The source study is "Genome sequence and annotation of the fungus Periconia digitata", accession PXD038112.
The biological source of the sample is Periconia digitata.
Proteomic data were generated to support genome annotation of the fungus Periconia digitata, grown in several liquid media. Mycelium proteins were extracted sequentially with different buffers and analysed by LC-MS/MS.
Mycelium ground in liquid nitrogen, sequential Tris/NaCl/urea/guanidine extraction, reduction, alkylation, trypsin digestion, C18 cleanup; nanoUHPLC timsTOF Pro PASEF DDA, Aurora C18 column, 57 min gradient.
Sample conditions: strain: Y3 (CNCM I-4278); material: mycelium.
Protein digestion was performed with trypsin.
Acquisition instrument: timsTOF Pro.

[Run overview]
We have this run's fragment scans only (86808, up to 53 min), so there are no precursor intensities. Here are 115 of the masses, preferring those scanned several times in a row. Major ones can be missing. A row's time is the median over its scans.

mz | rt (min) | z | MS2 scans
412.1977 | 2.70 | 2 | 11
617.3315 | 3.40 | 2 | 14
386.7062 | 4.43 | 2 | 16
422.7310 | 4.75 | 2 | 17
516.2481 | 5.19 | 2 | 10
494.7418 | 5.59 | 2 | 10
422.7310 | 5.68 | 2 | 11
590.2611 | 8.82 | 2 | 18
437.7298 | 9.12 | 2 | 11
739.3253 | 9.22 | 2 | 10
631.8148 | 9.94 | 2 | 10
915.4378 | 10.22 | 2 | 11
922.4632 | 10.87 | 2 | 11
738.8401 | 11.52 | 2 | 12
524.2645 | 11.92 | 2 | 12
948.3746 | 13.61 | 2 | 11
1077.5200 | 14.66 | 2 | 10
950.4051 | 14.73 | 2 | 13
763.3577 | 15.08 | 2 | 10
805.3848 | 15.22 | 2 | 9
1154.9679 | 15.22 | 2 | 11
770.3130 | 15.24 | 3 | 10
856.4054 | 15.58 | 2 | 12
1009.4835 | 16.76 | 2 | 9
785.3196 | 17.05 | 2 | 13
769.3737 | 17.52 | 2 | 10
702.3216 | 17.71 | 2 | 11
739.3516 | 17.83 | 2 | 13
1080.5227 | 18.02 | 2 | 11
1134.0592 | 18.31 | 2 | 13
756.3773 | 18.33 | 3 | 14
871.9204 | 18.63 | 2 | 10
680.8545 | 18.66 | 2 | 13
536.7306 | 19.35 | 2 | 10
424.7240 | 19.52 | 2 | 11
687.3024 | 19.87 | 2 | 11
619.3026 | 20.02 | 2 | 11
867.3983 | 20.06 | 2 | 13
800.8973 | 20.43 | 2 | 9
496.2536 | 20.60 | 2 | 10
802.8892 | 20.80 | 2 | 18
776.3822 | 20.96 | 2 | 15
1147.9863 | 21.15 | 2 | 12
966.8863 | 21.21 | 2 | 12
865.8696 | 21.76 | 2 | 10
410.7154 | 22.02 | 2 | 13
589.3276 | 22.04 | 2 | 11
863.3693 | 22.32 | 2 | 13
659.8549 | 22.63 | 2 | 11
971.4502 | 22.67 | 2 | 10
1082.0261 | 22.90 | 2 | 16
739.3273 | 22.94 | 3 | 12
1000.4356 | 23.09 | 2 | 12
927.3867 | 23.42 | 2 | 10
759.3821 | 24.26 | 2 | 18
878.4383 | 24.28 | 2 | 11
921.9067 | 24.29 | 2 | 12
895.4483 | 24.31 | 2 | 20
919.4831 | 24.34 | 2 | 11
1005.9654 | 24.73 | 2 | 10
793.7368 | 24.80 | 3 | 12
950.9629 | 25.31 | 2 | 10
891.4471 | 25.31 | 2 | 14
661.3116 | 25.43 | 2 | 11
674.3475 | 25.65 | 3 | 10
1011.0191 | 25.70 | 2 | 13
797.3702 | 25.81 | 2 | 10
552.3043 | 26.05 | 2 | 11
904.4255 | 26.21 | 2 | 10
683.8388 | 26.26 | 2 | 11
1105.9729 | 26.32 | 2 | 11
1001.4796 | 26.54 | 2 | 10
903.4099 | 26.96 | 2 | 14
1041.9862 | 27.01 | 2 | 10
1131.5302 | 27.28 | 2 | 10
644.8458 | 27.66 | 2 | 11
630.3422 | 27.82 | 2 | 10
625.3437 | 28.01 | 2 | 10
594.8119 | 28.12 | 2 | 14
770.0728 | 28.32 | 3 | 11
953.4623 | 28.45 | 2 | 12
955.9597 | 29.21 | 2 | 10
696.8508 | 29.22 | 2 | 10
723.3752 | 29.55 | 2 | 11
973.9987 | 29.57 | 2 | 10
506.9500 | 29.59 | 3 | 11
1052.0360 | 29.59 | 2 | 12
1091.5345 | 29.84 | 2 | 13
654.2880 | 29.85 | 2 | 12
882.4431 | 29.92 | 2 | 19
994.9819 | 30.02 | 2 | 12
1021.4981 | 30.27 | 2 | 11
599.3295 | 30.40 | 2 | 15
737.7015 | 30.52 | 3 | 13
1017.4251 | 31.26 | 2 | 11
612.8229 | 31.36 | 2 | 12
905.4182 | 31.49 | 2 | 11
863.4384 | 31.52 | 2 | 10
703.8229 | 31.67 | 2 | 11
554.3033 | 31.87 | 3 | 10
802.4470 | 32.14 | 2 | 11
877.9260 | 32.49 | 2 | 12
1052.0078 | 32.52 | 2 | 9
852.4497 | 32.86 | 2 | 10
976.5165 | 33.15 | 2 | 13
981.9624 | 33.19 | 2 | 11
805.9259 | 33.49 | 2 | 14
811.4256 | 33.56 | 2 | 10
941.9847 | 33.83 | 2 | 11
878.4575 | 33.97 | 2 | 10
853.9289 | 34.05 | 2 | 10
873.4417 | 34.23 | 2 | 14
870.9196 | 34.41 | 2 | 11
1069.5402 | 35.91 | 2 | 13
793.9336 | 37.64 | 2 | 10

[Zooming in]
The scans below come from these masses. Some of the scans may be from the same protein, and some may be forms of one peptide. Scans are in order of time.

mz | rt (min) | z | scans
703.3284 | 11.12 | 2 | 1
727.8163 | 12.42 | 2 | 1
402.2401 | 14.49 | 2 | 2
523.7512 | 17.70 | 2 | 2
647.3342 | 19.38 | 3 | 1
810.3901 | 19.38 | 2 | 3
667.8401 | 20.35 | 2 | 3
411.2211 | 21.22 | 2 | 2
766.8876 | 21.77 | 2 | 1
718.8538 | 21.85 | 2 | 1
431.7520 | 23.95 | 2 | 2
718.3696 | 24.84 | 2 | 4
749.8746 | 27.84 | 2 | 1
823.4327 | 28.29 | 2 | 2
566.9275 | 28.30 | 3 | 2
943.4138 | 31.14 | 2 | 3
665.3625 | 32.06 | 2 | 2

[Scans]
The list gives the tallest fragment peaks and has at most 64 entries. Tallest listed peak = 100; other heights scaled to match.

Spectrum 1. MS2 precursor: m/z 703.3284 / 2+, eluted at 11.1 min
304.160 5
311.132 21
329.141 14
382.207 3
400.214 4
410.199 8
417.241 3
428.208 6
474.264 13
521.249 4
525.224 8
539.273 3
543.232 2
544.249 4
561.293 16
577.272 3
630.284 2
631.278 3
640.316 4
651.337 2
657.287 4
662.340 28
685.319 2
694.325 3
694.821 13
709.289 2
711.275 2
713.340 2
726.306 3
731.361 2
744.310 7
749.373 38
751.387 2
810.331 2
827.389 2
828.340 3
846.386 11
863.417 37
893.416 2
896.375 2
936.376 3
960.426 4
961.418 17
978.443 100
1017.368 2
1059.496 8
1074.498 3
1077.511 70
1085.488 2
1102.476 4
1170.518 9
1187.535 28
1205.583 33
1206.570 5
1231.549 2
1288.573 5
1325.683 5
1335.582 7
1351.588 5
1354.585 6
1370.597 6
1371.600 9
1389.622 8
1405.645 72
Assignment: EAQVDNSTSGIER - 99%
Source protein: Kinesin motor domain-containing protein (PDIGIT_LOCUS701, A0A9W4XDF8)
Fragment assignments:
304.160 5 y2
311.132 21 b3-H2O
329.141 14 b3
382.207 3 unknown
400.214 4 y3-NH3
410.199 8 b4-H2O
417.241 3 y3
428.208 6 b4
474.264 13 y4
521.249 4 unknown
525.224 8 b5-H2O
539.273 3 unknown
543.232 2 b5
544.249 4 unknown
561.293 16 y5
577.272 3 unknown
630.284 2 y12-NH3(2+)
631.278 3 unknown
640.316 4 unknown
651.337 2 unknown
657.287 4 b6
662.340 28 y6
685.319 2 unknown
694.325 3 prec-H2O(2+)
694.821 13 prec-NH3(2+)
709.289 2 unknown
711.275 2 unknown
713.340 2 unknown
726.306 3 b7-H2O
731.361 2 y7-H2O
744.310 7 b7
749.373 38 y7
751.387 2 unknown
810.331 2 unknown
827.389 2 unknown
828.340 3 b8-NH3
846.386 11 y8-NH3
863.417 37 y8
893.416 2 unknown
896.375 2 unknown
936.376 3 unknown
960.426 4 y9-H2O
961.418 17 y9-NH3
978.443 100 y9
1017.368 2 unknown
1059.496 8 y10-H2O
1074.498 3 a11
1077.511 70 y10
1085.488 2 b11-NH3
1102.476 4 b11
1170.518 9 unknown
1187.535 28 y11-H2O
1205.583 33 y11
1206.570 5 unknown
1231.549 2 b12
1288.573 5 unknown
1325.683 5 unknown
1335.582 7 unknown
1351.588 5 unknown
1354.585 6 unknown
1370.597 6 unknown
1371.600 9 unknown
1389.622 8 unknown
1405.645 72 prec

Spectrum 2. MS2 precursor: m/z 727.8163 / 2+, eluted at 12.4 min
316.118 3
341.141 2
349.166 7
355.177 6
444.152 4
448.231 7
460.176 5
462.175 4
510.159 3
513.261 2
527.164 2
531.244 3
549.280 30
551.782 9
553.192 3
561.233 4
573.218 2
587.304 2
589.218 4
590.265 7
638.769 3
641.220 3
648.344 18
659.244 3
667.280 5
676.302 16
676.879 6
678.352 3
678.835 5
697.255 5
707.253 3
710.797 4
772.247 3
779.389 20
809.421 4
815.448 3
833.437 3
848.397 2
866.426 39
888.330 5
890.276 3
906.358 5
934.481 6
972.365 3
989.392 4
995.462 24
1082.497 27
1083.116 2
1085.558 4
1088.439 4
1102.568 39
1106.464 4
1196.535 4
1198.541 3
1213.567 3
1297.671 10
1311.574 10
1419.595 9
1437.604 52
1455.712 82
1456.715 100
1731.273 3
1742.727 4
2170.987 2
Assignment: SGNNSESMVTVDSK - 99%
Source protein: Kinesin motor domain-containing protein (PDIGIT_LOCUS701, A0A9W4XDF8)
Fragment assignments:
316.118 3 unknown
341.141 2 unknown
349.166 7 y3
355.177 6 unknown
444.152 4 unknown
448.231 7 y4
460.176 5 b5
462.175 4 unknown
510.159 3 unknown
513.261 2 unknown
527.164 2 unknown
531.244 3 unknown
549.280 30 y5
551.782 9 unknown
553.192 3 unknown
561.233 4 unknown
573.218 2 unknown
587.304 2 unknown
589.218 4 b6
590.265 7 y11-NH3(2+)
638.769 3 unknown
641.220 3 unknown
648.344 18 y6
659.244 3 unknown
667.280 5 unknown
676.302 16 unknown
676.879 6 unknown
678.352 3 unknown
678.835 5 unknown
697.255 5 unknown
707.253 3 unknown
710.797 4 unknown
772.247 3 unknown
779.389 20 y7
809.421 4 unknown
815.448 3 unknown
833.437 3 unknown
848.397 2 y8-H2O
866.426 39 y8
888.330 5 b9-H2O
890.276 3 unknown
906.358 5 b9
934.481 6 unknown
972.365 3 unknown
989.392 4 b10-H2O
995.462 24 y9
1082.497 27 y10
1083.116 2 unknown
1085.558 4 unknown
1088.439 4 b11-H2O
1102.568 39 unknown
1106.464 4 b11
1196.535 4 y11
1198.541 3 unknown
1213.567 3 unknown
1297.671 10 unknown
1311.574 10 unknown
1419.595 9 unknown
1437.604 52 unknown
1455.712 82 unknown
1456.715 100 unknown
1731.273 3 unknown
1742.727 4 unknown
2170.987 2 unknown

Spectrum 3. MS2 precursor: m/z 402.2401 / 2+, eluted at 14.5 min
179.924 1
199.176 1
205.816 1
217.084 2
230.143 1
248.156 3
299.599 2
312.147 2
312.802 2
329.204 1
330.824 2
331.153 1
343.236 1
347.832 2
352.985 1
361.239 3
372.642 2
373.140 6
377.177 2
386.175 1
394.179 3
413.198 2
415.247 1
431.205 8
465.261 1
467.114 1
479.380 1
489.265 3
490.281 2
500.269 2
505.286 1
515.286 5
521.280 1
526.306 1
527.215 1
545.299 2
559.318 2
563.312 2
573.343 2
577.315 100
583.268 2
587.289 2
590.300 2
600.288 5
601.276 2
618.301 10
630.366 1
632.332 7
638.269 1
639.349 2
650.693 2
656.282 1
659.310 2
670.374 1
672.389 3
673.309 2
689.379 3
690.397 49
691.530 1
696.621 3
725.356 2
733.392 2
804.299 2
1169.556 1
Assignment: LISEITK - 85%; else anything else - 15%
Source protein: Kinesin motor domain-containing protein (PDIGIT_LOCUS701, A0A9W4XDF8)
Fragment assignments:
179.924 1 unknown
199.176 1 a2
205.816 1 unknown
217.084 2 unknown
230.143 1 y2-H2O
248.156 3 y2
299.599 2 unknown
312.147 2 unknown
312.802 2 unknown
329.204 1 unknown
330.824 2 unknown
331.153 1 unknown
343.236 1 y3-H2O
347.832 2 unknown
352.985 1 unknown
361.239 3 y3
372.642 2 unknown
373.140 6 unknown
377.177 2 unknown
386.175 1 unknown
394.179 3 unknown
413.198 2 unknown
415.247 1 unknown
431.205 8 SEIT internal
465.261 1 unknown
467.114 1 unknown
479.380 1 unknown
489.265 3 unknown
490.281 2 y4
500.269 2 unknown
505.286 1 unknown
515.286 5 unknown
521.280 1 unknown
526.306 1 unknown
527.215 1 unknown
545.299 2 unknown
559.318 2 unknown
563.312 2 unknown
573.343 2 unknown
577.315 100 y5
583.268 2 unknown
587.289 2 unknown
590.300 2 unknown
600.288 5 unknown
601.276 2 unknown
618.301 10 unknown
630.366 1 unknown
632.332 7 unknown
638.269 1 unknown
639.349 2 unknown
650.693 2 unknown
656.282 1 unknown
659.310 2 unknown
670.374 1 unknown
672.389 3 y6-H2O
673.309 2 unknown
689.379 3 unknown
690.397 49 y6
691.530 1 unknown
696.621 3 unknown
725.356 2 unknown
733.392 2 unknown
804.299 2 unknown
1169.556 1 unknown

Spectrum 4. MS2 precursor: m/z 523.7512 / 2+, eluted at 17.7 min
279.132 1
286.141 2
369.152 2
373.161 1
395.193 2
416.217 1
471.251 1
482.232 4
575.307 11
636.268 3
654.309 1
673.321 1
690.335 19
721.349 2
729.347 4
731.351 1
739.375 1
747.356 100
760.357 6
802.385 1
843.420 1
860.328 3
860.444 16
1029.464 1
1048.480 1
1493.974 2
Assignment: DAIGDSALER - 90%
Source protein: Kinesin motor domain-containing protein (PDIGIT_LOCUS701, A0A9W4XDF8)
Fragment assignments:
279.132 1 unknown
286.141 2 IGD internal
369.152 2 unknown
373.161 1 unknown
395.193 2 unknown
416.217 1 unknown
471.251 1 y4-NH3
482.232 4 unknown
575.307 11 y5
636.268 3 unknown
654.309 1 unknown
673.321 1 y6-NH3
690.335 19 y6
721.349 2 unknown
729.347 4 y7-H2O
731.351 1 unknown
739.375 1 unknown
747.356 100 y7
760.357 6 unknown
802.385 1 unknown
843.420 1 y8-NH3
860.328 3 unknown
860.444 16 y8
1029.464 1 unknown
1048.480 1 unknown
1493.974 2 unknown

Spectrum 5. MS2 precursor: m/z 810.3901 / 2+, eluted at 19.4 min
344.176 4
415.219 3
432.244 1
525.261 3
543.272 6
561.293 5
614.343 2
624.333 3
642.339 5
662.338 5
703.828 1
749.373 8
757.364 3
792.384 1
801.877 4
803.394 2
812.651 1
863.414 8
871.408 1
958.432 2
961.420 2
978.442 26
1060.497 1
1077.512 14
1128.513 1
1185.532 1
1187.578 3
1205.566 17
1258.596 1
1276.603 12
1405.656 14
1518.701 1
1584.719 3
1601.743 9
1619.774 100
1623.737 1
Relative to scan 1, the neutral mass is about 214.12 Da heavier. Recurring here: that scan's y5, y6, y7, y8, y9, y10 and y11. Shifted by that mass: scan 1's b3 to 543.272 (b5 here), b4 to 642.339 (b6 here), b5 to 757.364 (b7 here), b6 to 871.408 (b8 here), b7 to 958.432 (b9 here).
Assignment: TLEAQVDNSTSGIER - 99%
Source protein: Kinesin motor domain-containing protein (PDIGIT_LOCUS701, A0A9W4XDF8)
Fragment assignments:
344.176 4 b3
415.219 3 b4
432.244 1 unknown
525.261 3 b5-H2O
543.272 6 b5
561.293 5 y5
614.343 2 a6
624.333 3 b6-H2O
642.339 5 b6
662.338 5 y6
703.828 1 unknown
749.373 8 y7
757.364 3 b7
792.384 1 unknown
801.877 4 prec-NH3(2+)
803.394 2 unknown
812.651 1 unknown
863.414 8 y8
871.408 1 b8
958.432 2 b9
961.420 2 y9-NH3
978.442 26 y9
1060.497 1 unknown
1077.512 14 y10
1128.513 1 b11-H2O
1185.532 1 b12-H2O
1187.578 3 unknown
1205.566 17 y11
1258.596 1 y12-H2O
1276.603 12 y12
1405.656 14 y13
1518.701 1 unknown
1584.719 3 unknown
1601.743 9 unknown
1619.774 100 prec
1623.737 1 unknown

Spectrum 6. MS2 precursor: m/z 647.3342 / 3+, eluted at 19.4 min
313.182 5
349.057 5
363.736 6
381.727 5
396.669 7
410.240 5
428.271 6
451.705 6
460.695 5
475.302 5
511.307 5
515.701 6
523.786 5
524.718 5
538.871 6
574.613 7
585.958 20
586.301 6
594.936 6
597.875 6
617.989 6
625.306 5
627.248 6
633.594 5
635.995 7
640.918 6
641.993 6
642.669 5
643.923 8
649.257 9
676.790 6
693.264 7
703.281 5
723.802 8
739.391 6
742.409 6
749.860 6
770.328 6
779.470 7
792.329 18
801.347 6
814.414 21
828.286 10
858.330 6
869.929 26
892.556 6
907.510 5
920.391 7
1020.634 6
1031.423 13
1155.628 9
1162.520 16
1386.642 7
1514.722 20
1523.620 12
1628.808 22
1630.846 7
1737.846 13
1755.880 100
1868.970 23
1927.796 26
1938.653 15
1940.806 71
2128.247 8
Assignment: AIQIKPQIQQVNDDSDK - 99%
Source protein: Kinesin motor domain-containing protein (PDIGIT_LOCUS701, A0A9W4XDF8)
Fragment assignments:
313.182 5 b3
349.057 5 unknown
363.736 6 unknown
381.727 5 b7-NH3(2+)
396.669 7 y7(2+)
410.240 5 unknown
428.271 6 unknown
451.705 6 unknown
460.695 5 y8(2+)
475.302 5 unknown
511.307 5 unknown
515.701 6 unknown
523.786 5 unknown
524.718 5 y9(2+)
538.871 6 unknown
574.613 7 unknown
585.958 20 unknown
586.301 6 unknown
594.936 6 unknown
597.875 6 unknown
617.989 6 unknown
625.306 5 unknown
627.248 6 unknown
633.594 5 unknown
635.995 7 unknown
640.918 6 unknown
641.993 6 unknown
642.669 5 unknown
643.923 8 unknown
649.257 9 unknown
676.790 6 unknown
693.264 7 y6
703.281 5 unknown
723.802 8 unknown
739.391 6 unknown
742.409 6 unknown
749.860 6 unknown
770.328 6 unknown
779.470 7 b7
792.329 18 y7
801.347 6 unknown
814.414 21 y14(2+)
828.286 10 unknown
858.330 6 unknown
869.929 26 y15-NH3(2+)
892.556 6 b8
907.510 5 unknown
920.391 7 y8
1020.634 6 unknown
1031.423 13 y9-NH3
1155.628 9 unknown
1162.520 16 unknown
1386.642 7 y12
1514.722 20 y13
1523.620 12 unknown
1628.808 22 unknown
1630.846 7 unknown
1737.846 13 y15-H2O
1755.880 100 y15
1868.970 23 y16
1927.796 26 unknown
1938.653 15 unknown
1940.806 71 unknown
2128.247 8 unknown

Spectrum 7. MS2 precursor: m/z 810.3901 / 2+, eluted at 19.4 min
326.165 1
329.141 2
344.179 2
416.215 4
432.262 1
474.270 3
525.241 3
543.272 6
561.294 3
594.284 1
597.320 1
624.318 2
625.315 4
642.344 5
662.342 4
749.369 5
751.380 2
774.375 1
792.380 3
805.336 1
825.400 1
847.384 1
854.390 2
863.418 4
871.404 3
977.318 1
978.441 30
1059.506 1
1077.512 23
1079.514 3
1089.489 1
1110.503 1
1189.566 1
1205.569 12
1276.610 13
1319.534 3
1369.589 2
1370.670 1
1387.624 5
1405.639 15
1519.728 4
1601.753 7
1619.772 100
The same precursor as scan 5 and at about the same time. Recurring here: scan 5's y6, y7, y8, y9, y10, y11, y12 and y13.
Assignment: TLEAQVDNSTSGIER - 99%
Source protein: Kinesin motor domain-containing protein (PDIGIT_LOCUS701, A0A9W4XDF8)
Fragment assignments:
326.165 1 b3-H2O
329.141 2 EAQ internal
344.179 2 b3
416.215 4 unknown
432.262 1 unknown
474.270 3 y4
525.241 3 unknown
543.272 6 b5
561.294 3 y5
594.284 1 y11-H2O(2+)
597.320 1 unknown
624.318 2 unknown
625.315 4 b6-NH3
642.344 5 b6
662.342 4 y6
749.369 5 y7
751.380 2 unknown
774.375 1 unknown
792.380 3 unknown
805.336 1 unknown
825.400 1 unknown
847.384 1 unknown
854.390 2 b8-NH3
863.418 4 y8
871.404 3 b8
977.318 1 unknown
978.441 30 y9
1059.506 1 b10
1077.512 23 y10
1079.514 3 unknown
1089.489 1 unknown
1110.503 1 unknown
1189.566 1 unknown
1205.569 12 y11
1276.610 13 y12
1319.534 3 unknown
1369.589 2 unknown
1370.670 1 unknown
1387.624 5 y13-H2O
1405.639 15 y13
1519.728 4 unknown
1601.753 7 unknown
1619.772 100 prec

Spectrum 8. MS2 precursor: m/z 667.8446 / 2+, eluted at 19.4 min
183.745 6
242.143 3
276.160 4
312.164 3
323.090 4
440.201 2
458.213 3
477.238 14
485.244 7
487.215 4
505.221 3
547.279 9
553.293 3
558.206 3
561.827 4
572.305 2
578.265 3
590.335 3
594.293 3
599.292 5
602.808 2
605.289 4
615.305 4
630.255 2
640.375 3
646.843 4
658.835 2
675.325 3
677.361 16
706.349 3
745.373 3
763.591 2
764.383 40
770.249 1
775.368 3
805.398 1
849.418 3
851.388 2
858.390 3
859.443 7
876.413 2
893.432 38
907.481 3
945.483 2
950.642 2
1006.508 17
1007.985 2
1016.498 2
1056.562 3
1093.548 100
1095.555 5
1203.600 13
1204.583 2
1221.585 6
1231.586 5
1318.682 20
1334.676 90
Assignment: IQSLESSLSNTR - 99%
Source protein: Kinesin motor domain-containing protein (PDIGIT_LOCUS701, A0A9W4XDF8)
Fragment assignments:
183.745 6 unknown
242.143 3 unknown
276.160 4 unknown
312.164 3 unknown
323.090 4 unknown
440.201 2 unknown
458.213 3 unknown
477.238 14 y4
485.244 7 unknown
487.215 4 unknown
505.221 3 unknown
547.279 9 y10(2+)
553.293 3 b5-H2O
558.206 3 unknown
561.827 4 unknown
572.305 2 y5-H2O
578.265 3 unknown
590.335 3 y5
594.293 3 unknown
599.292 5 unknown
602.808 2 unknown
605.289 4 unknown
615.305 4 unknown
630.255 2 unknown
640.375 3 unknown
646.843 4 unknown
658.835 2 prec-H2O(2+)
675.325 3 unknown
677.361 16 y6
706.349 3 unknown
745.373 3 b7
763.591 2 unknown
764.383 40 y7
770.249 1 unknown
775.368 3 unknown
805.398 1 unknown
849.418 3 unknown
851.388 2 unknown
858.390 3 unknown
859.443 7 unknown
876.413 2 y8-NH3
893.432 38 y8
907.481 3 unknown
945.483 2 b9
950.642 2 unknown
1006.508 17 y9
1007.985 2 unknown
1016.498 2 unknown
1056.562 3 unknown
1093.548 100 y10
1095.555 5 unknown
1203.600 13 y11-H2O
1204.583 2 y11-NH3
1221.585 6 y11
1231.586 5 unknown
1318.682 20 unknown
1334.676 90 unknown

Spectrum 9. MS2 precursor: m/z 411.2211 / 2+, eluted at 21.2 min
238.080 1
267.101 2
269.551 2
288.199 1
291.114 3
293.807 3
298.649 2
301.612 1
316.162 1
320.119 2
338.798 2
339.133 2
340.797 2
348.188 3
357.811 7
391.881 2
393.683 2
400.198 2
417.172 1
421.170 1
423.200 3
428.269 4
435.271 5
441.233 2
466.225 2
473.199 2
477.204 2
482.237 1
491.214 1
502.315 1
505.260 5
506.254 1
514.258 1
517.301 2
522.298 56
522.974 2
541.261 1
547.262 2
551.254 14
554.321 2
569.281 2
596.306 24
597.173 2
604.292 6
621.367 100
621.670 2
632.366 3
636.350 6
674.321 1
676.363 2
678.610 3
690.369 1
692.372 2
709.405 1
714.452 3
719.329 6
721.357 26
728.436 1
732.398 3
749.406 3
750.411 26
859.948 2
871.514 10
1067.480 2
Assignment: AEVSFLR - 85%; else anything else - 15%
Source protein: Kinesin motor domain-containing protein (PDIGIT_LOCUS701, A0A9W4XDF8)
Fragment assignments:
238.080 1 unknown
267.101 2 unknown
269.551 2 unknown
288.199 1 y2
291.114 3 unknown
293.807 3 unknown
298.649 2 unknown
301.612 1 unknown
316.162 1 unknown
320.119 2 unknown
338.798 2 unknown
339.133 2 unknown
340.797 2 unknown
348.188 3 SFL internal
357.811 7 unknown
391.881 2 unknown
393.683 2 unknown
400.198 2 unknown
417.172 1 unknown
421.170 1 unknown
423.200 3 unknown
428.269 4 unknown
435.271 5 y3
441.233 2 unknown
466.225 2 unknown
473.199 2 unknown
477.204 2 unknown
482.237 1 unknown
491.214 1 unknown
502.315 1 unknown
505.260 5 unknown
506.254 1 unknown
514.258 1 unknown
517.301 2 unknown
522.298 56 y4
522.974 2 unknown
541.261 1 unknown
547.262 2 unknown
551.254 14 unknown
554.321 2 unknown
569.281 2 unknown
596.306 24 unknown
597.173 2 unknown
604.292 6 unknown
621.367 100 y5
621.670 2 unknown
632.366 3 unknown
636.350 6 unknown
674.321 1 unknown
676.363 2 unknown
678.610 3 unknown
690.369 1 unknown
692.372 2 unknown
709.405 1 unknown
714.452 3 unknown
719.329 6 unknown
721.357 26 unknown
728.436 1 unknown
732.398 3 y6-H2O
749.406 3 unknown
750.411 26 y6
859.948 2 unknown
871.514 10 unknown
1067.480 2 unknown

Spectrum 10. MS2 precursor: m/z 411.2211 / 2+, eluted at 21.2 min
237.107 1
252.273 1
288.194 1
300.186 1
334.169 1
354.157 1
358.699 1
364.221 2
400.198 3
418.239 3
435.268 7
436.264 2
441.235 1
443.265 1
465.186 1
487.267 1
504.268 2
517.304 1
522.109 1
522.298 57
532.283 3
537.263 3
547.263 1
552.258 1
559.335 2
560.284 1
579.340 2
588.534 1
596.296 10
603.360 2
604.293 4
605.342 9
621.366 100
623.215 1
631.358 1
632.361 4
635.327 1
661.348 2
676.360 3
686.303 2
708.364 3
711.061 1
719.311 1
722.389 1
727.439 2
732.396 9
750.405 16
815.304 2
The same precursor as scan 9 and at about the same time. Shared peaks include that scan's y3, y4, y5 and y6.
Assignment: AEVSFLR - 70%; else anything else - 30%
Source protein: Kinesin motor domain-containing protein (PDIGIT_LOCUS701, A0A9W4XDF8), if the peptide is right
Fragment assignments:
237.107 1 unknown
252.273 1 unknown
288.194 1 unknown
300.186 1 unknown
334.169 1 unknown
354.157 1 unknown
358.699 1 unknown
364.221 2 unknown
400.198 3 unknown
418.239 3 y3-NH3
435.268 7 y3
436.264 2 unknown
441.235 1 unknown
443.265 1 unknown
465.186 1 unknown
487.267 1 unknown
504.268 2 unknown
517.304 1 unknown
522.109 1 unknown
522.298 57 y4
532.283 3 unknown
537.263 3 unknown
547.263 1 unknown
552.258 1 unknown
559.335 2 unknown
560.284 1 unknown
579.340 2 unknown
588.534 1 unknown
596.296 10 unknown
603.360 2 y5-H2O
604.293 4 unknown
605.342 9 unknown
621.366 100 y5
623.215 1 unknown
631.358 1 unknown
632.361 4 unknown
635.327 1 unknown
661.348 2 unknown
676.360 3 unknown
686.303 2 unknown
708.364 3 unknown
711.061 1 unknown
719.311 1 unknown
722.389 1 unknown
727.439 2 unknown
732.396 9 y6-H2O
750.405 16 y6
815.304 2 unknown

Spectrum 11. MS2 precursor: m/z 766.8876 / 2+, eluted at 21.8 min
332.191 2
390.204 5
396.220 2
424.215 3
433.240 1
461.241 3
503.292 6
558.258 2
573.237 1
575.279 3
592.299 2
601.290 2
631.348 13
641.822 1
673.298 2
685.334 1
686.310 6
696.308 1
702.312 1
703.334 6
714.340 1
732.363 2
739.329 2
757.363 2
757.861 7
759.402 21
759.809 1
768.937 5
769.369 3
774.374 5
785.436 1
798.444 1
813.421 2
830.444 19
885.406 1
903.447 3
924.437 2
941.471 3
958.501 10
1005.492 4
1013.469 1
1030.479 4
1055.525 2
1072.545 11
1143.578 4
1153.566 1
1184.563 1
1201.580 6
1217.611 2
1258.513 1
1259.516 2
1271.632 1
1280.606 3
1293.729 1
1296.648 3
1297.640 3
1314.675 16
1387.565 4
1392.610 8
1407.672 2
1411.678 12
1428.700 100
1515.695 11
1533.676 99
Assignment: AFLENQAQQLQSR - 99%
Source protein: Kinesin motor domain-containing protein (PDIGIT_LOCUS701, A0A9W4XDF8)
Fragment assignments:
332.191 2 b3
390.204 5 y3
396.220 2 unknown
424.215 3 unknown
433.240 1 a4
461.241 3 b4
503.292 6 y4
558.258 2 b5-NH3
573.237 1 unknown
575.279 3 b5
592.299 2 y10-H2O(2+)
601.290 2 y10(2+)
631.348 13 y5
641.822 1 unknown
673.298 2 unknown
685.334 1 b6-H2O
686.310 6 b6-NH3
696.308 1 unknown
702.312 1 unknown
703.334 6 b6
714.340 1 unknown
732.363 2 unknown
739.329 2 unknown
757.363 2 b7-NH3
757.861 7 unknown
759.402 21 y6
759.809 1 unknown
768.937 5 unknown
769.369 3 unknown
774.374 5 b7
785.436 1 unknown
798.444 1 unknown
813.421 2 y7-NH3
830.444 19 y7
885.406 1 b8-NH3
903.447 3 unknown
924.437 2 unknown
941.471 3 y8-NH3
958.501 10 y8
1005.492 4 unknown
1013.469 1 b9-NH3
1030.479 4 b9
1055.525 2 y9-NH3
1072.545 11 y9
1143.578 4 b10
1153.566 1 unknown
1184.563 1 y10-NH3
1201.580 6 y10
1217.611 2 unknown
1258.513 1 unknown
1259.516 2 unknown
1271.632 1 b11
1280.606 3 unknown
1293.729 1 unknown
1296.648 3 y11-H2O
1297.640 3 y11-NH3
1314.675 16 y11
1387.565 4 unknown
1392.610 8 unknown
1407.672 2 unknown
1411.678 12 unknown
1428.700 100 unknown
1515.695 11 unknown
1533.676 99 unknown

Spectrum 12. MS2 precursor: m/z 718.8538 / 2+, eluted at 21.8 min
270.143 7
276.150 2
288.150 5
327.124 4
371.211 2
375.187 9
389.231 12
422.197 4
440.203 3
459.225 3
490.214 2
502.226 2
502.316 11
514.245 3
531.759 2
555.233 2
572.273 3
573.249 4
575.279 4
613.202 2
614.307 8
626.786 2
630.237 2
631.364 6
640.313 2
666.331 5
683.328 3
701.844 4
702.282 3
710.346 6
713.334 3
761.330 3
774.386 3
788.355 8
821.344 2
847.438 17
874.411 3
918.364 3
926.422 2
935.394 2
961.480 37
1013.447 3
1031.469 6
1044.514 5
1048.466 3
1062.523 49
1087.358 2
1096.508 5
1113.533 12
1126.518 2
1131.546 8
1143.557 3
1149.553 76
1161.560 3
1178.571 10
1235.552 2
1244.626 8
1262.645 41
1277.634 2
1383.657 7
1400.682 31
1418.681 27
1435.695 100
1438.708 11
Assignment: SSLSTNESELLEK - 99%
Source protein: Kinesin motor domain-containing protein (PDIGIT_LOCUS701, A0A9W4XDF8)
Fragment assignments:
270.143 7 b3-H2O
276.150 2 y2
288.150 5 b3
327.124 4 unknown
371.211 2 unknown
375.187 9 b4
389.231 12 y3
422.197 4 unknown
440.203 3 unknown
459.225 3 unknown
490.214 2 unknown
502.226 2 unknown
502.316 11 y4
514.245 3 unknown
531.759 2 y9(2+)
555.233 2 unknown
572.273 3 b6-H2O
573.249 4 b6-NH3
575.279 4 y10(2+)
613.202 2 unknown
614.307 8 unknown
626.786 2 unknown
630.237 2 unknown
631.364 6 y5
640.313 2 unknown
666.331 5 y12-H2O(2+)
683.328 3 unknown
701.844 4 unknown
702.282 3 b7-NH3
710.346 6 prec-NH3(2+)
713.334 3 unknown
761.330 3 unknown
774.386 3 unknown
788.355 8 b8-H2O
821.344 2 unknown
847.438 17 y7
874.411 3 unknown
918.364 3 b9-NH3
926.422 2 unknown
935.394 2 b9
961.480 37 y8
1013.447 3 unknown
1031.469 6 b10-NH3
1044.514 5 y9-H2O
1048.466 3 b10
1062.523 49 y9
1087.358 2 unknown
1096.508 5 unknown
1113.533 12 unknown
1126.518 2 unknown
1131.546 8 y10-H2O
1143.557 3 b11-H2O
1149.553 76 y10
1161.560 3 b11
1178.571 10 unknown
1235.552 2 unknown
1244.626 8 y11-H2O
1262.645 41 y11
1277.634 2 unknown
1383.657 7 unknown
1400.682 31 unknown
1418.681 27 unknown
1435.695 100 unknown
1438.708 11 unknown

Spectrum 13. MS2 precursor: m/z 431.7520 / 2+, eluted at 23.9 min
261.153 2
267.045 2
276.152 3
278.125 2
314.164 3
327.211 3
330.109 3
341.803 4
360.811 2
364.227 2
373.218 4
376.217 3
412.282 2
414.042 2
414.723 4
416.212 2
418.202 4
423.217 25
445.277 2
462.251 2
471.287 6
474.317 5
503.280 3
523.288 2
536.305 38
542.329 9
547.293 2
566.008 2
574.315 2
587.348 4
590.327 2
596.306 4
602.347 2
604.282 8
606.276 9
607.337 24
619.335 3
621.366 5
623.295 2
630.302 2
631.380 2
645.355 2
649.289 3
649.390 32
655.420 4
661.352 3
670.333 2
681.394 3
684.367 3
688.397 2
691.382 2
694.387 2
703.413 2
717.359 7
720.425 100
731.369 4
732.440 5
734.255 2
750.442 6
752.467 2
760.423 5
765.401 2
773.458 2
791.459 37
Assignment: AAALLFEK - 99%
Source protein: Kinesin motor domain-containing protein (PDIGIT_LOCUS701, A0A9W4XDF8)
Fragment assignments:
261.153 2 unknown
267.045 2 unknown
276.152 3 y2
278.125 2 unknown
314.164 3 unknown
327.211 3 unknown
330.109 3 unknown
341.803 4 unknown
360.811 2 unknown
364.227 2 unknown
373.218 4 unknown
376.217 3 unknown
412.282 2 unknown
414.042 2 unknown
414.723 4 unknown
416.212 2 unknown
418.202 4 unknown
423.217 25 y3
445.277 2 ALLF internal
462.251 2 unknown
471.287 6 unknown
474.317 5 unknown
503.280 3 LLFE internal
523.288 2 unknown
536.305 38 y4
542.329 9 unknown
547.293 2 unknown
566.008 2 unknown
574.315 2 unknown
587.348 4 b6
590.327 2 unknown
596.306 4 unknown
602.347 2 unknown
604.282 8 unknown
606.276 9 unknown
607.337 24 unknown
619.335 3 unknown
621.366 5 unknown
623.295 2 unknown
630.302 2 unknown
631.380 2 y5-H2O
645.355 2 unknown
649.289 3 unknown
649.390 32 y5
655.420 4 unknown
661.352 3 unknown
670.333 2 unknown
681.394 3 unknown
684.367 3 unknown
688.397 2 unknown
691.382 2 unknown
694.387 2 unknown
703.413 2 unknown
717.359 7 unknown
720.425 100 y6
731.369 4 unknown
732.440 5 unknown
734.255 2 unknown
750.442 6 unknown
752.467 2 unknown
760.423 5 unknown
765.401 2 unknown
773.458 2 y7-H2O
791.459 37 y7

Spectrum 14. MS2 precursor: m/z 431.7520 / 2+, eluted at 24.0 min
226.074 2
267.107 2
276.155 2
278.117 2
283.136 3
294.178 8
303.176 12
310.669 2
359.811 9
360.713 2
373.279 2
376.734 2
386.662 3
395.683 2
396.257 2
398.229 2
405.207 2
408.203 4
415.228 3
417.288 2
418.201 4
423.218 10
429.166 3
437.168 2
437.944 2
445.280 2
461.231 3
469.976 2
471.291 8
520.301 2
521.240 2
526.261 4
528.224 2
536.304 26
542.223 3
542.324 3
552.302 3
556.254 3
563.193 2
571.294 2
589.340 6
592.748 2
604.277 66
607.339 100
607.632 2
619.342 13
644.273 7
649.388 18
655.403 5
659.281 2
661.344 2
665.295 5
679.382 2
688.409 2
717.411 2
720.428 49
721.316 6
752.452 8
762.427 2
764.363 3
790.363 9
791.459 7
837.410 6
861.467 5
Same precursor as scan 13 and at about the same time. The peaks in common include scan 13's y2, y3, y4, y5, y6 and y7.
Assignment: AAALLFEK - 99%
Source protein: Kinesin motor domain-containing protein (PDIGIT_LOCUS701, A0A9W4XDF8)
Fragment assignments:
226.074 2 unknown
267.107 2 unknown
276.155 2 y2
278.117 2 unknown
283.136 3 unknown
294.178 8 unknown
303.176 12 unknown
310.669 2 unknown
359.811 9 unknown
360.713 2 y6(2+)
373.279 2 unknown
376.734 2 unknown
386.662 3 unknown
395.683 2 unknown
396.257 2 unknown
398.229 2 unknown
405.207 2 y3-H2O
408.203 4 unknown
415.228 3 unknown
417.288 2 unknown
418.201 4 unknown
423.218 10 y3
429.166 3 unknown
437.168 2 unknown
437.944 2 unknown
445.280 2 ALLF internal
461.231 3 unknown
469.976 2 unknown
471.291 8 unknown
520.301 2 unknown
521.240 2 unknown
526.261 4 unknown
528.224 2 unknown
536.304 26 y4
542.223 3 unknown
542.324 3 unknown
552.302 3 unknown
556.254 3 unknown
563.193 2 unknown
571.294 2 unknown
589.340 6 unknown
592.748 2 unknown
604.277 66 unknown
607.339 100 unknown
607.632 2 unknown
619.342 13 unknown
644.273 7 unknown
649.388 18 y5
655.403 5 unknown
659.281 2 unknown
661.344 2 unknown
665.295 5 unknown
679.382 2 unknown
688.409 2 unknown
717.411 2 unknown
720.428 49 y6
721.316 6 unknown
752.452 8 unknown
762.427 2 unknown
764.363 3 unknown
790.363 9 unknown
791.459 7 y7
837.410 6 unknown
861.467 5 unknown

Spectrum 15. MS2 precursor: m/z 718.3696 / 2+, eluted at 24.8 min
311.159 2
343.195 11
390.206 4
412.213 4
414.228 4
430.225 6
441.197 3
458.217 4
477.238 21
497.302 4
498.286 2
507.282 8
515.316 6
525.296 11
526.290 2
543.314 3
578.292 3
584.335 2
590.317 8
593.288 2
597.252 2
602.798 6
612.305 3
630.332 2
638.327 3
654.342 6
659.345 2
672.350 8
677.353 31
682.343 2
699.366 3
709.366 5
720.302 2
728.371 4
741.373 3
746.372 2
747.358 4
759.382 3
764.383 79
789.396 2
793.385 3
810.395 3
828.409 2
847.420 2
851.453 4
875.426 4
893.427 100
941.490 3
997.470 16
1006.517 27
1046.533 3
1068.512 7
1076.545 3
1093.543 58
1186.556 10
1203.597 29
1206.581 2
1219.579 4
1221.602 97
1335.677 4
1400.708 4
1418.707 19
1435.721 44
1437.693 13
Relative to scan 8, this peptide measures about 101.05 Da heavier. Shared peaks include scan 8's y4, y6, y7, y8, y9, y10 and y11. Shifted by that mass: that scan's b9 to 1046.533 (b10 here).
Assignment: TIQSLESSLSNTR - 99%
Source protein: Kinesin motor domain-containing protein (PDIGIT_LOCUS701, A0A9W4XDF8)
Fragment assignments:
311.159 2 unknown
343.195 11 b3
390.206 4 y3
412.213 4 b4-H2O
414.228 4 unknown
430.225 6 b4
441.197 3 unknown
458.217 4 unknown
477.238 21 y4
497.302 4 unknown
498.286 2 unknown
507.282 8 unknown
515.316 6 a5
525.296 11 b5-H2O
526.290 2 b5-NH3
543.314 3 b5
578.292 3 unknown
584.335 2 unknown
590.317 8 y5
593.288 2 unknown
597.252 2 unknown
602.798 6 unknown
612.305 3 unknown
630.332 2 unknown
638.327 3 unknown
654.342 6 b6-H2O
659.345 2 y6-H2O
672.350 8 b6
677.353 31 y6
682.343 2 unknown
699.366 3 unknown
709.366 5 prec-H2O(2+)
720.302 2 unknown
728.371 4 unknown
741.373 3 b7-H2O
746.372 2 y7-H2O
747.358 4 y7-NH3
759.382 3 b7
764.383 79 y7
789.396 2 unknown
793.385 3 unknown
810.395 3 unknown
828.409 2 b8-H2O
847.420 2 unknown
851.453 4 unknown
875.426 4 y8-H2O
893.427 100 y8
941.490 3 b9-H2O
997.470 16 unknown
1006.517 27 y9
1046.533 3 b10
1068.512 7 unknown
1076.545 3 unknown
1093.543 58 y10
1186.556 10 unknown
1203.597 29 y11-H2O
1206.581 2 unknown
1219.579 4 unknown
1221.602 97 y11
1335.677 4 unknown
1400.708 4 unknown
1418.707 19 unknown
1435.721 44 prec
1437.693 13 unknown

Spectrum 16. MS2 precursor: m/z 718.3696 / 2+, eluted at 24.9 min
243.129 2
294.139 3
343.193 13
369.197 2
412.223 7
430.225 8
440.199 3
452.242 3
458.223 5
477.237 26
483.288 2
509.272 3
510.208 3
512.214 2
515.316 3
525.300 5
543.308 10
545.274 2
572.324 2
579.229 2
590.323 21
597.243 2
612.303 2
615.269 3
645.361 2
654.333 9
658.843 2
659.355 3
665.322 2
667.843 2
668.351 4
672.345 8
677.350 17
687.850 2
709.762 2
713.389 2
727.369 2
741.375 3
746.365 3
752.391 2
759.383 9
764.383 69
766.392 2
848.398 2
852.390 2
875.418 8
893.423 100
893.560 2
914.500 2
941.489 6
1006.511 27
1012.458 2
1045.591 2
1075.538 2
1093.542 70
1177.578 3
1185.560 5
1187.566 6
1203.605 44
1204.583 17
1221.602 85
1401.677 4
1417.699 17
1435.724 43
The same precursor as scan 15 and at about the same time. The peaks in common include scan 15's y4, y5, y6, y7, y8, y9, y10 and y11.
Assignment: TIQSLESSLSNTR - 99%
Source protein: Kinesin motor domain-containing protein (PDIGIT_LOCUS701, A0A9W4XDF8)
Fragment assignments:
243.129 2 unknown
294.139 3 unknown
343.193 13 b3
369.197 2 unknown
412.223 7 unknown
430.225 8 b4
440.199 3 unknown
452.242 3 unknown
458.223 5 QSLE internal
477.237 26 y4
483.288 2 unknown
509.272 3 unknown
510.208 3 unknown
512.214 2 unknown
515.316 3 a5
525.300 5 b5-H2O
543.308 10 b5
545.274 2 unknown
572.324 2 unknown
579.229 2 unknown
590.323 21 y5
597.243 2 unknown
612.303 2 unknown
615.269 3 unknown
645.361 2 unknown
654.333 9 b6-H2O
658.843 2 y12-H2O(2+)
659.355 3 unknown
665.322 2 unknown
667.843 2 y12(2+)
668.351 4 unknown
672.345 8 b6
677.350 17 y6
687.850 2 unknown
709.762 2 unknown
713.389 2 unknown
727.369 2 unknown
741.375 3 b7-H2O
746.365 3 y7-H2O
752.391 2 unknown
759.383 9 b7
764.383 69 y7
766.392 2 unknown
848.398 2 unknown
852.390 2 unknown
875.418 8 y8-H2O
893.423 100 y8
893.560 2 unknown
914.500 2 unknown
941.489 6 b9-H2O
1006.511 27 y9
1012.458 2 unknown
1045.591 2 unknown
1075.538 2 y10-H2O
1093.542 70 y10
1177.578 3 unknown
1185.560 5 unknown
1187.566 6 unknown
1203.605 44 unknown
1204.583 17 y11-NH3
1221.602 85 y11
1401.677 4 unknown
1417.699 17 unknown
1435.724 43 prec

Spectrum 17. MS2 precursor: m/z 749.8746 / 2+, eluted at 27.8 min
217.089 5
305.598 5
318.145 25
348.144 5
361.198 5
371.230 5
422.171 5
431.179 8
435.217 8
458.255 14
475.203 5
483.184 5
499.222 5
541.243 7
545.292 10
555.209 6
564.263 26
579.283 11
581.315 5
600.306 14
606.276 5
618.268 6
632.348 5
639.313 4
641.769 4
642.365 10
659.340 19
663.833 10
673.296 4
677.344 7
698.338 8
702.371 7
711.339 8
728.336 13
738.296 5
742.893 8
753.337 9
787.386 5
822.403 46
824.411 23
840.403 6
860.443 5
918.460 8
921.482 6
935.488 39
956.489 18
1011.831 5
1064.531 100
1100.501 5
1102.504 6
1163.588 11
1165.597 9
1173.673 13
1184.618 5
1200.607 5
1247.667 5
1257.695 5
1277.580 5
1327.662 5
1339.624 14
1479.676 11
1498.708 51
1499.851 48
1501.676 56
Assignment: ATYVEIYNEQLR - 99%
Source protein: Kinesin motor domain-containing protein (PDIGIT_LOCUS701, A0A9W4XDF8)
Fragment assignments:
217.089 5 unknown
305.598 5 unknown
318.145 25 b3-H2O
348.144 5 unknown
361.198 5 unknown
371.230 5 unknown
422.171 5 unknown
431.179 8 unknown
435.217 8 b4
458.255 14 unknown
475.203 5 unknown
483.184 5 unknown
499.222 5 unknown
541.243 7 unknown
545.292 10 y4
555.209 6 unknown
564.263 26 b5
579.283 11 unknown
581.315 5 unknown
600.306 14 unknown
606.276 5 unknown
618.268 6 unknown
632.348 5 unknown
639.313 4 unknown
641.769 4 unknown
642.365 10 unknown
659.340 19 y5
663.833 10 y10(2+)
673.296 4 unknown
677.344 7 b6
698.338 8 unknown
702.371 7 unknown
711.339 8 unknown
728.336 13 unknown
738.296 5 unknown
742.893 8 unknown
753.337 9 unknown
787.386 5 unknown
822.403 46 y6
824.411 23 unknown
840.403 6 b7
860.443 5 unknown
918.460 8 y7-NH3
921.482 6 unknown
935.488 39 y7
956.489 18 unknown
1011.831 5 unknown
1064.531 100 y8
1100.501 5 unknown
1102.504 6 unknown
1163.588 11 y9
1165.597 9 unknown
1173.673 13 unknown
1184.618 5 unknown
1200.607 5 unknown
1247.667 5 unknown
1257.695 5 unknown
1277.580 5 unknown
1327.662 5 unknown
1339.624 14 unknown
1479.676 11 unknown
1498.708 51 unknown
1499.851 48 unknown
1501.676 56 unknown

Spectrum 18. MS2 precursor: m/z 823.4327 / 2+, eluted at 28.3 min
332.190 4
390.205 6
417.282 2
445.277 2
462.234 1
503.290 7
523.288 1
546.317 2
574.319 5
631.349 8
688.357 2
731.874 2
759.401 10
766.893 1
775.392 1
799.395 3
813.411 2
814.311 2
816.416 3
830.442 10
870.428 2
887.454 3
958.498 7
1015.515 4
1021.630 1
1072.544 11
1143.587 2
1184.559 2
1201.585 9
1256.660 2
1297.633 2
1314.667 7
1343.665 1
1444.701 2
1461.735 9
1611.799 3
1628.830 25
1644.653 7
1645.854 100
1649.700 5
Compared with scan 11, the neutral mass is about 113.09 Da heavier. Shared peaks include that scan's y4, y5, y6, y7, y8, y9, y10 and y11. Shifted by that mass: scan 11's b3 to 445.277 (b4 here), b4 to 574.319 (b5 here), b5 to 688.357 (b6 here), b6 to 816.416 (b7 here), b7 to 887.454 (b8 here).
Assignment: IAFLENQAQQLQSR - 99%
Source protein: Kinesin motor domain-containing protein (PDIGIT_LOCUS701, A0A9W4XDF8)
Fragment assignments:
332.190 4 b3
390.205 6 y3
417.282 2 a4
445.277 2 b4
462.234 1 unknown
503.290 7 y4
523.288 1 unknown
546.317 2 unknown
574.319 5 b5
631.349 8 y5
688.357 2 b6
731.874 2 unknown
759.401 10 y6
766.893 1 y13(2+)
775.392 1 unknown
799.395 3 b7-NH3
813.411 2 y7-NH3
814.311 2 unknown
816.416 3 b7
830.442 10 y7
870.428 2 b8-NH3
887.454 3 b8
958.498 7 y8
1015.515 4 b9
1021.630 1 unknown
1072.544 11 y9
1143.587 2 unknown
1184.559 2 y10-NH3
1201.585 9 y10
1256.660 2 b11
1297.633 2 y11-NH3
1314.667 7 y11
1343.665 1 unknown
1444.701 2 y12-NH3
1461.735 9 y12
1611.799 3 unknown
1628.830 25 unknown
1644.653 7 unknown
1645.854 100 prec
1649.700 5 unknown

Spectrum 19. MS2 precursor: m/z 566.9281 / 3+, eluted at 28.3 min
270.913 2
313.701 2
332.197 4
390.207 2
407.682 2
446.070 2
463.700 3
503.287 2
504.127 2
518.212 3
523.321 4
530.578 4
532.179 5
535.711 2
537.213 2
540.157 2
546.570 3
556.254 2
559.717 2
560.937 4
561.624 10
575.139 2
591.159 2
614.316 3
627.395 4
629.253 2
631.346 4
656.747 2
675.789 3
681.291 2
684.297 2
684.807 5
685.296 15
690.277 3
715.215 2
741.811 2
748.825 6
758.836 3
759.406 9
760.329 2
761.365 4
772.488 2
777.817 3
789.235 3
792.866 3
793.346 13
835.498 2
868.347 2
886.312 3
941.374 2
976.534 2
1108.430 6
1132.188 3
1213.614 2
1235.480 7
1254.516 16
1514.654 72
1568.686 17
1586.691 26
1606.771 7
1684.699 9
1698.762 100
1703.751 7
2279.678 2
Relative to scan 18, this peptide measures about 52.91 Da heavier. Recurring here: scan 18's b3, y3, y4, y5 and y6. Shifted by that mass, divided by the ion's charge: scan 18's y10 to 1254.516, y12 to 1514.654, y13(2+) to 793.346.
Assignment: IAFLENQAQQLQSR + an iron(III) ion in place of three protons (+52.911 Da) (site open) - 90%
Source protein: Kinesin motor domain-containing protein (PDIGIT_LOCUS701, A0A9W4XDF8)
Fragment assignments:
270.913 2 unknown
313.701 2 unknown
332.197 4 b3
390.207 2 y3
407.682 2 unknown
446.070 2 unknown
463.700 3 unknown
503.287 2 y4
504.127 2 unknown
518.212 3 unknown
523.321 4 unknown
530.578 4 unknown
532.179 5 unknown
535.711 2 unknown
537.213 2 unknown
540.157 2 unknown
546.570 3 unknown
556.254 2 unknown
559.717 2 unknown
560.937 4 prec-H2O(3+)
561.624 10 unknown
575.139 2 unknown
591.159 2 unknown
614.316 3 y5-NH3
627.395 4 unknown
629.253 2 unknown
631.346 4 y5
656.747 2 unknown
675.789 3 y11-NH3(2+)
681.291 2 unknown
684.297 2 y11(2+)
684.807 5 unknown
685.296 15 unknown
690.277 3 unknown
715.215 2 unknown
741.811 2 unknown
748.825 6 y12-H2O(2+)
758.836 3 unknown
759.406 9 y6
760.329 2 unknown
761.365 4 unknown
772.488 2 unknown
777.817 3 unknown
789.235 3 unknown
792.866 3 unknown
793.346 13 y13(2+)
835.498 2 unknown
868.347 2 unknown
886.312 3 unknown
941.374 2 unknown
976.534 2 unknown
1108.430 6 unknown
1132.188 3 unknown
1213.614 2 unknown
1235.480 7 unknown
1254.516 16 y10
1514.654 72 y12
1568.686 17 y13-NH3
1586.691 26 unknown
1606.771 7 unknown
1684.699 9 unknown
1698.762 100 prec
1703.751 7 unknown
2279.678 2 unknown

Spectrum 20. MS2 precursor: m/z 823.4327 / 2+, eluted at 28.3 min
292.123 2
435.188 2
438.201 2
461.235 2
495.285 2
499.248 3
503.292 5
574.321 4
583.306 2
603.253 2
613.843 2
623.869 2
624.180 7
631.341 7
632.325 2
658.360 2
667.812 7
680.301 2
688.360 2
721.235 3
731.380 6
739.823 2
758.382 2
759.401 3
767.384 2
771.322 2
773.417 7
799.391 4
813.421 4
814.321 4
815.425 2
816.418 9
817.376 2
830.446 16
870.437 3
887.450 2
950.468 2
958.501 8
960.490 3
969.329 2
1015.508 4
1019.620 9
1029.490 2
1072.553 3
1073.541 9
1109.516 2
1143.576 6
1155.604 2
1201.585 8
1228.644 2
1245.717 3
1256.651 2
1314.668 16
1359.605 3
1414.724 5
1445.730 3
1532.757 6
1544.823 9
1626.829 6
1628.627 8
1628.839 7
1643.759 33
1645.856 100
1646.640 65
Same precursor as scan 18 and at about the same time. The peaks in common include scan 18's y4, y5, y6, y7, y8, y9, y10 and y11.
Assignment: IAFLENQAQQLQSR - 99%
Source protein: Kinesin motor domain-containing protein (PDIGIT_LOCUS701, A0A9W4XDF8)
Fragment assignments:
292.123 2 unknown
435.188 2 unknown
438.201 2 unknown
461.235 2 AFLE internal
495.285 2 unknown
499.248 3 unknown
503.292 5 y4
574.321 4 b5
583.306 2 unknown
603.253 2 unknown
613.843 2 unknown
623.869 2 unknown
624.180 7 unknown
631.341 7 y5
632.325 2 unknown
658.360 2 unknown
667.812 7 unknown
680.301 2 unknown
688.360 2 b6
721.235 3 unknown
731.380 6 y12(2+)
739.823 2 unknown
758.382 2 y13-NH3(2+)
759.401 3 y6
767.384 2 unknown
771.322 2 unknown
773.417 7 unknown
799.391 4 b7-NH3
813.421 4 y7-NH3
814.321 4 unknown
815.425 2 unknown
816.418 9 b7
817.376 2 unknown
830.446 16 y7
870.437 3 b8-NH3
887.450 2 b8
950.468 2 unknown
958.501 8 y8
960.490 3 unknown
969.329 2 unknown
1015.508 4 b9
1019.620 9 unknown
1029.490 2 unknown
1072.553 3 y9
1073.541 9 unknown
1109.516 2 unknown
1143.576 6 b10
1155.604 2 unknown
1201.585 8 y10
1228.644 2 unknown
1245.717 3 unknown
1256.651 2 b11
1314.668 16 y11
1359.605 3 unknown
1414.724 5 unknown
1445.730 3 unknown
1532.757 6 y13
1544.823 9 unknown
1626.829 6 unknown
1628.627 8 unknown
1628.839 7 unknown
1643.759 33 unknown
1645.856 100 prec
1646.640 65 unknown

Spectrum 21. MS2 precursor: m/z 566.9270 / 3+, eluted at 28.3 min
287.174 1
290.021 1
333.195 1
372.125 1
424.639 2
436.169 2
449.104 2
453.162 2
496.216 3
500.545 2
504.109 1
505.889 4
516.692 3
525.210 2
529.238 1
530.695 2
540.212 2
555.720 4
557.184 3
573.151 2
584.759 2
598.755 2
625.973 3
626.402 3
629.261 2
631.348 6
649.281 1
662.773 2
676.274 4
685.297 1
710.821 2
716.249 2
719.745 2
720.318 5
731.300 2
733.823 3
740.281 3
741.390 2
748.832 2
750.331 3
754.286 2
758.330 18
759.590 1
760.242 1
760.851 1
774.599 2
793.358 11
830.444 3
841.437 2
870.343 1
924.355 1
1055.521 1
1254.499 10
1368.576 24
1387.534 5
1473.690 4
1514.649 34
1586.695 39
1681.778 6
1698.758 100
Assignment: IAFLENQAQQLQSR with an iron(III) ion in place of three protons (+52.911 Da); the site is not settled - 40%; else anything else - 60%
Source protein: Kinesin motor domain-containing protein (PDIGIT_LOCUS701, A0A9W4XDF8), if the peptide is right
Fragment assignments:
287.174 1 unknown
290.021 1 unknown
333.195 1 unknown
372.125 1 unknown
424.639 2 unknown
436.169 2 unknown
449.104 2 unknown
453.162 2 unknown
496.216 3 unknown
500.545 2 unknown
504.109 1 unknown
505.889 4 unknown
516.692 3 unknown
525.210 2 unknown
529.238 1 unknown
530.695 2 unknown
540.212 2 unknown
555.720 4 unknown
557.184 3 unknown
573.151 2 unknown
584.759 2 unknown
598.755 2 unknown
625.973 3 unknown
626.402 3 unknown
629.261 2 unknown
631.348 6 y5
649.281 1 unknown
662.773 2 unknown
676.274 4 unknown
685.297 1 unknown
710.821 2 unknown
716.249 2 unknown
719.745 2 unknown
720.318 5 unknown
731.300 2 unknown
733.823 3 unknown
740.281 3 unknown
741.390 2 y6-H2O
748.832 2 unknown
750.331 3 unknown
754.286 2 unknown
758.330 18 unknown
759.590 1 unknown
760.242 1 unknown
760.851 1 unknown
774.599 2 unknown
793.358 11 unknown
830.444 3 y7
841.437 2 unknown
870.343 1 unknown
924.355 1 unknown
1055.521 1 y9-NH3
1254.499 10 y10
1368.576 24 unknown
1387.534 5 unknown
1473.690 4 unknown
1514.649 34 y12
1586.695 39 unknown
1681.778 6 unknown
1698.758 100 unknown

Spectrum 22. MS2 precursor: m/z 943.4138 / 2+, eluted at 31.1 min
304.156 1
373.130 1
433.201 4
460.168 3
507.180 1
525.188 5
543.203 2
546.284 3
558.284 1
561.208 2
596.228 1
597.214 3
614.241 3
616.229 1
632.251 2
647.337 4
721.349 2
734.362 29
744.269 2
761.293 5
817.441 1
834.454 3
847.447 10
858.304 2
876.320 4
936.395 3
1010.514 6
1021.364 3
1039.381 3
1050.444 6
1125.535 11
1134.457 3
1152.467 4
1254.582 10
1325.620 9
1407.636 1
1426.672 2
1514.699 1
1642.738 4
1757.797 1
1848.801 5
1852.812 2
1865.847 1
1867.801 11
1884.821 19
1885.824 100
Assignment: ENESTAEDYISTLEER - 99%
Source protein: Kinesin motor domain-containing protein (PDIGIT_LOCUS701, A0A9W4XDF8)
Fragment assignments:
304.156 1 y2
373.130 1 b3
433.201 4 y3
460.168 3 b4
507.180 1 unknown
525.188 5 unknown
543.203 2 b5-H2O
546.284 3 y4
558.284 1 unknown
561.208 2 b5
596.228 1 unknown
597.214 3 unknown
614.241 3 b6-H2O
616.229 1 unknown
632.251 2 b6
647.337 4 y5
721.349 2 unknown
734.362 29 y6
744.269 2 b7-NH3
761.293 5 b7
817.441 1 unknown
834.454 3 unknown
847.447 10 y7
858.304 2 b8-H2O
876.320 4 b8
936.395 3 unknown
1010.514 6 y8
1021.364 3 b9-H2O
1039.381 3 b9
1050.444 6 unknown
1125.535 11 y9
1134.457 3 b10-H2O
1152.467 4 b10
1254.582 10 y10
1325.620 9 y11
1407.636 1 unknown
1426.672 2 y12
1514.699 1 unknown
1642.738 4 y14
1757.797 1 unknown
1848.801 5 unknown
1852.812 2 unknown
1865.847 1 unknown
1867.801 11 unknown
1884.821 19 unknown
1885.824 100 prec

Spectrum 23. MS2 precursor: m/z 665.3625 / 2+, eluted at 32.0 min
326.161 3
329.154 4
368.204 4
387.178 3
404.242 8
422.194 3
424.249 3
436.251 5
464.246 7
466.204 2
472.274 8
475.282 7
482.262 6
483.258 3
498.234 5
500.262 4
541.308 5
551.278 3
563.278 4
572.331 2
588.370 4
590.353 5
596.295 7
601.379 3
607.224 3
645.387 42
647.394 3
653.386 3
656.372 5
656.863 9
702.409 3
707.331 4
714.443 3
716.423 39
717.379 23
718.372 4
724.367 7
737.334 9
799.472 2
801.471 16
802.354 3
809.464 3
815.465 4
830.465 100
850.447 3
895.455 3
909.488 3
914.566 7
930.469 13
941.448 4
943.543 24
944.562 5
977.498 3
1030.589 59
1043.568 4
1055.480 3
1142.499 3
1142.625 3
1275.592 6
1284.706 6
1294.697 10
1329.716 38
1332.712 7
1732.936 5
Assignment: EGISINAGLASLGK - 99%
Source protein: Kinesin motor domain-containing protein (PDIGIT_LOCUS701, A0A9W4XDF8)
Fragment assignments:
326.161 3 unknown
329.154 4 unknown
368.204 4 unknown
387.178 3 b4
404.242 8 y4
422.194 3 unknown
424.249 3 unknown
436.251 5 unknown
464.246 7 unknown
466.204 2 unknown
472.274 8 y10(2+)
475.282 7 y5
482.262 6 b5-H2O
483.258 3 unknown
498.234 5 unknown
500.262 4 b5
541.308 5 unknown
551.278 3 unknown
563.278 4 unknown
572.331 2 y12(2+)
588.370 4 y6
590.353 5 unknown
596.295 7 b6-H2O
601.379 3 unknown
607.224 3 unknown
645.387 42 y7
647.394 3 unknown
653.386 3 unknown
656.372 5 prec-H2O(2+)
656.863 9 prec-NH3(2+)
702.409 3 unknown
707.331 4 unknown
714.443 3 unknown
716.423 39 y8
717.379 23 unknown
718.372 4 unknown
724.367 7 b8-H2O
737.334 9 unknown
799.472 2 unknown
801.471 16 unknown
802.354 3 unknown
809.464 3 unknown
815.465 4 unknown
830.465 100 y9
850.447 3 unknown
895.455 3 unknown
909.488 3 unknown
914.566 7 unknown
930.469 13 unknown
941.448 4 unknown
943.543 24 y10
944.562 5 unknown
977.498 3 unknown
1030.589 59 y11
1043.568 4 unknown
1055.480 3 unknown
1142.499 3 unknown
1142.625 3 unknown
1275.592 6 unknown
1284.706 6 unknown
1294.697 10 unknown
1329.716 38 prec
1332.712 7 unknown
1732.936 5 unknown

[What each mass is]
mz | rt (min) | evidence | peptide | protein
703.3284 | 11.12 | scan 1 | EAQVDNSTSGIER | Kinesin motor domain-containing protein (A0A9W4XDF8)
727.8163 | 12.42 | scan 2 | SGNNSESMVTVDSK | Kinesin motor domain-containing protein (A0A9W4XDF8)
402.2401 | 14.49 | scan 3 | LISEITK | Kinesin motor domain-containing protein (A0A9W4XDF8)
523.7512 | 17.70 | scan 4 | DAIGDSALER | Kinesin motor domain-containing protein (A0A9W4XDF8)
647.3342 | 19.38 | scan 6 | AIQIKPQIQQVNDDSDK | Kinesin motor domain-containing protein (A0A9W4XDF8)
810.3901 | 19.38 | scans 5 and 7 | TLEAQVDNSTSGIER | Kinesin motor domain-containing protein (A0A9W4XDF8)
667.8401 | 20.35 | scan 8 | IQSLESSLSNTR | Kinesin motor domain-containing protein (A0A9W4XDF8)
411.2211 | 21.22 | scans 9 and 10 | AEVSFLR | Kinesin motor domain-containing protein (A0A9W4XDF8)
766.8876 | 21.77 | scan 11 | AFLENQAQQLQSR | Kinesin motor domain-containing protein (A0A9W4XDF8)
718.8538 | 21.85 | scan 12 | SSLSTNESELLEK | Kinesin motor domain-containing protein (A0A9W4XDF8)
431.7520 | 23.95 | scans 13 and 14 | AAALLFEK | Kinesin motor domain-containing protein (A0A9W4XDF8)
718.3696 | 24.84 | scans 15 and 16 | TIQSLESSLSNTR | Kinesin motor domain-containing protein (A0A9W4XDF8)
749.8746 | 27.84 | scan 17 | ATYVEIYNEQLR | Kinesin motor domain-containing protein (A0A9W4XDF8)
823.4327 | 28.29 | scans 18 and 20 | IAFLENQAQQLQSR | Kinesin motor domain-containing protein (A0A9W4XDF8)
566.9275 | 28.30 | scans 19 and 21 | IAFLENQAQQLQSR with an iron(III) ion in place of three protons (+52.911 Da); the site is not settled | Kinesin motor domain-containing protein (A0A9W4XDF8)
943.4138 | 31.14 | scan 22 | ENESTAEDYISTLEER | Kinesin motor domain-containing protein (A0A9W4XDF8)
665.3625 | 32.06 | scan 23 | EGISINAGLASLGK | Kinesin motor domain-containing protein (A0A9W4XDF8)

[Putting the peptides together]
- Scans 1, 2, 3, 4, 5, 6, 7, 8, 9, 11, 12, 13, 14, 15, 16, 17, 18, 19, 20, 22 and 23: 16 peptides of Kinesin motor domain-containing protein (PDIGIT_LOCUS701, A0A9W4XDF8). These scans cover residues 168-175, 216-227, 327-340, 364-377, 440-456, 465-471, 522-528, 542-551, 572-597, 601-614, 631-645 and 662-677 of its 1738 residues. Scans 10 and 21 may belong here too.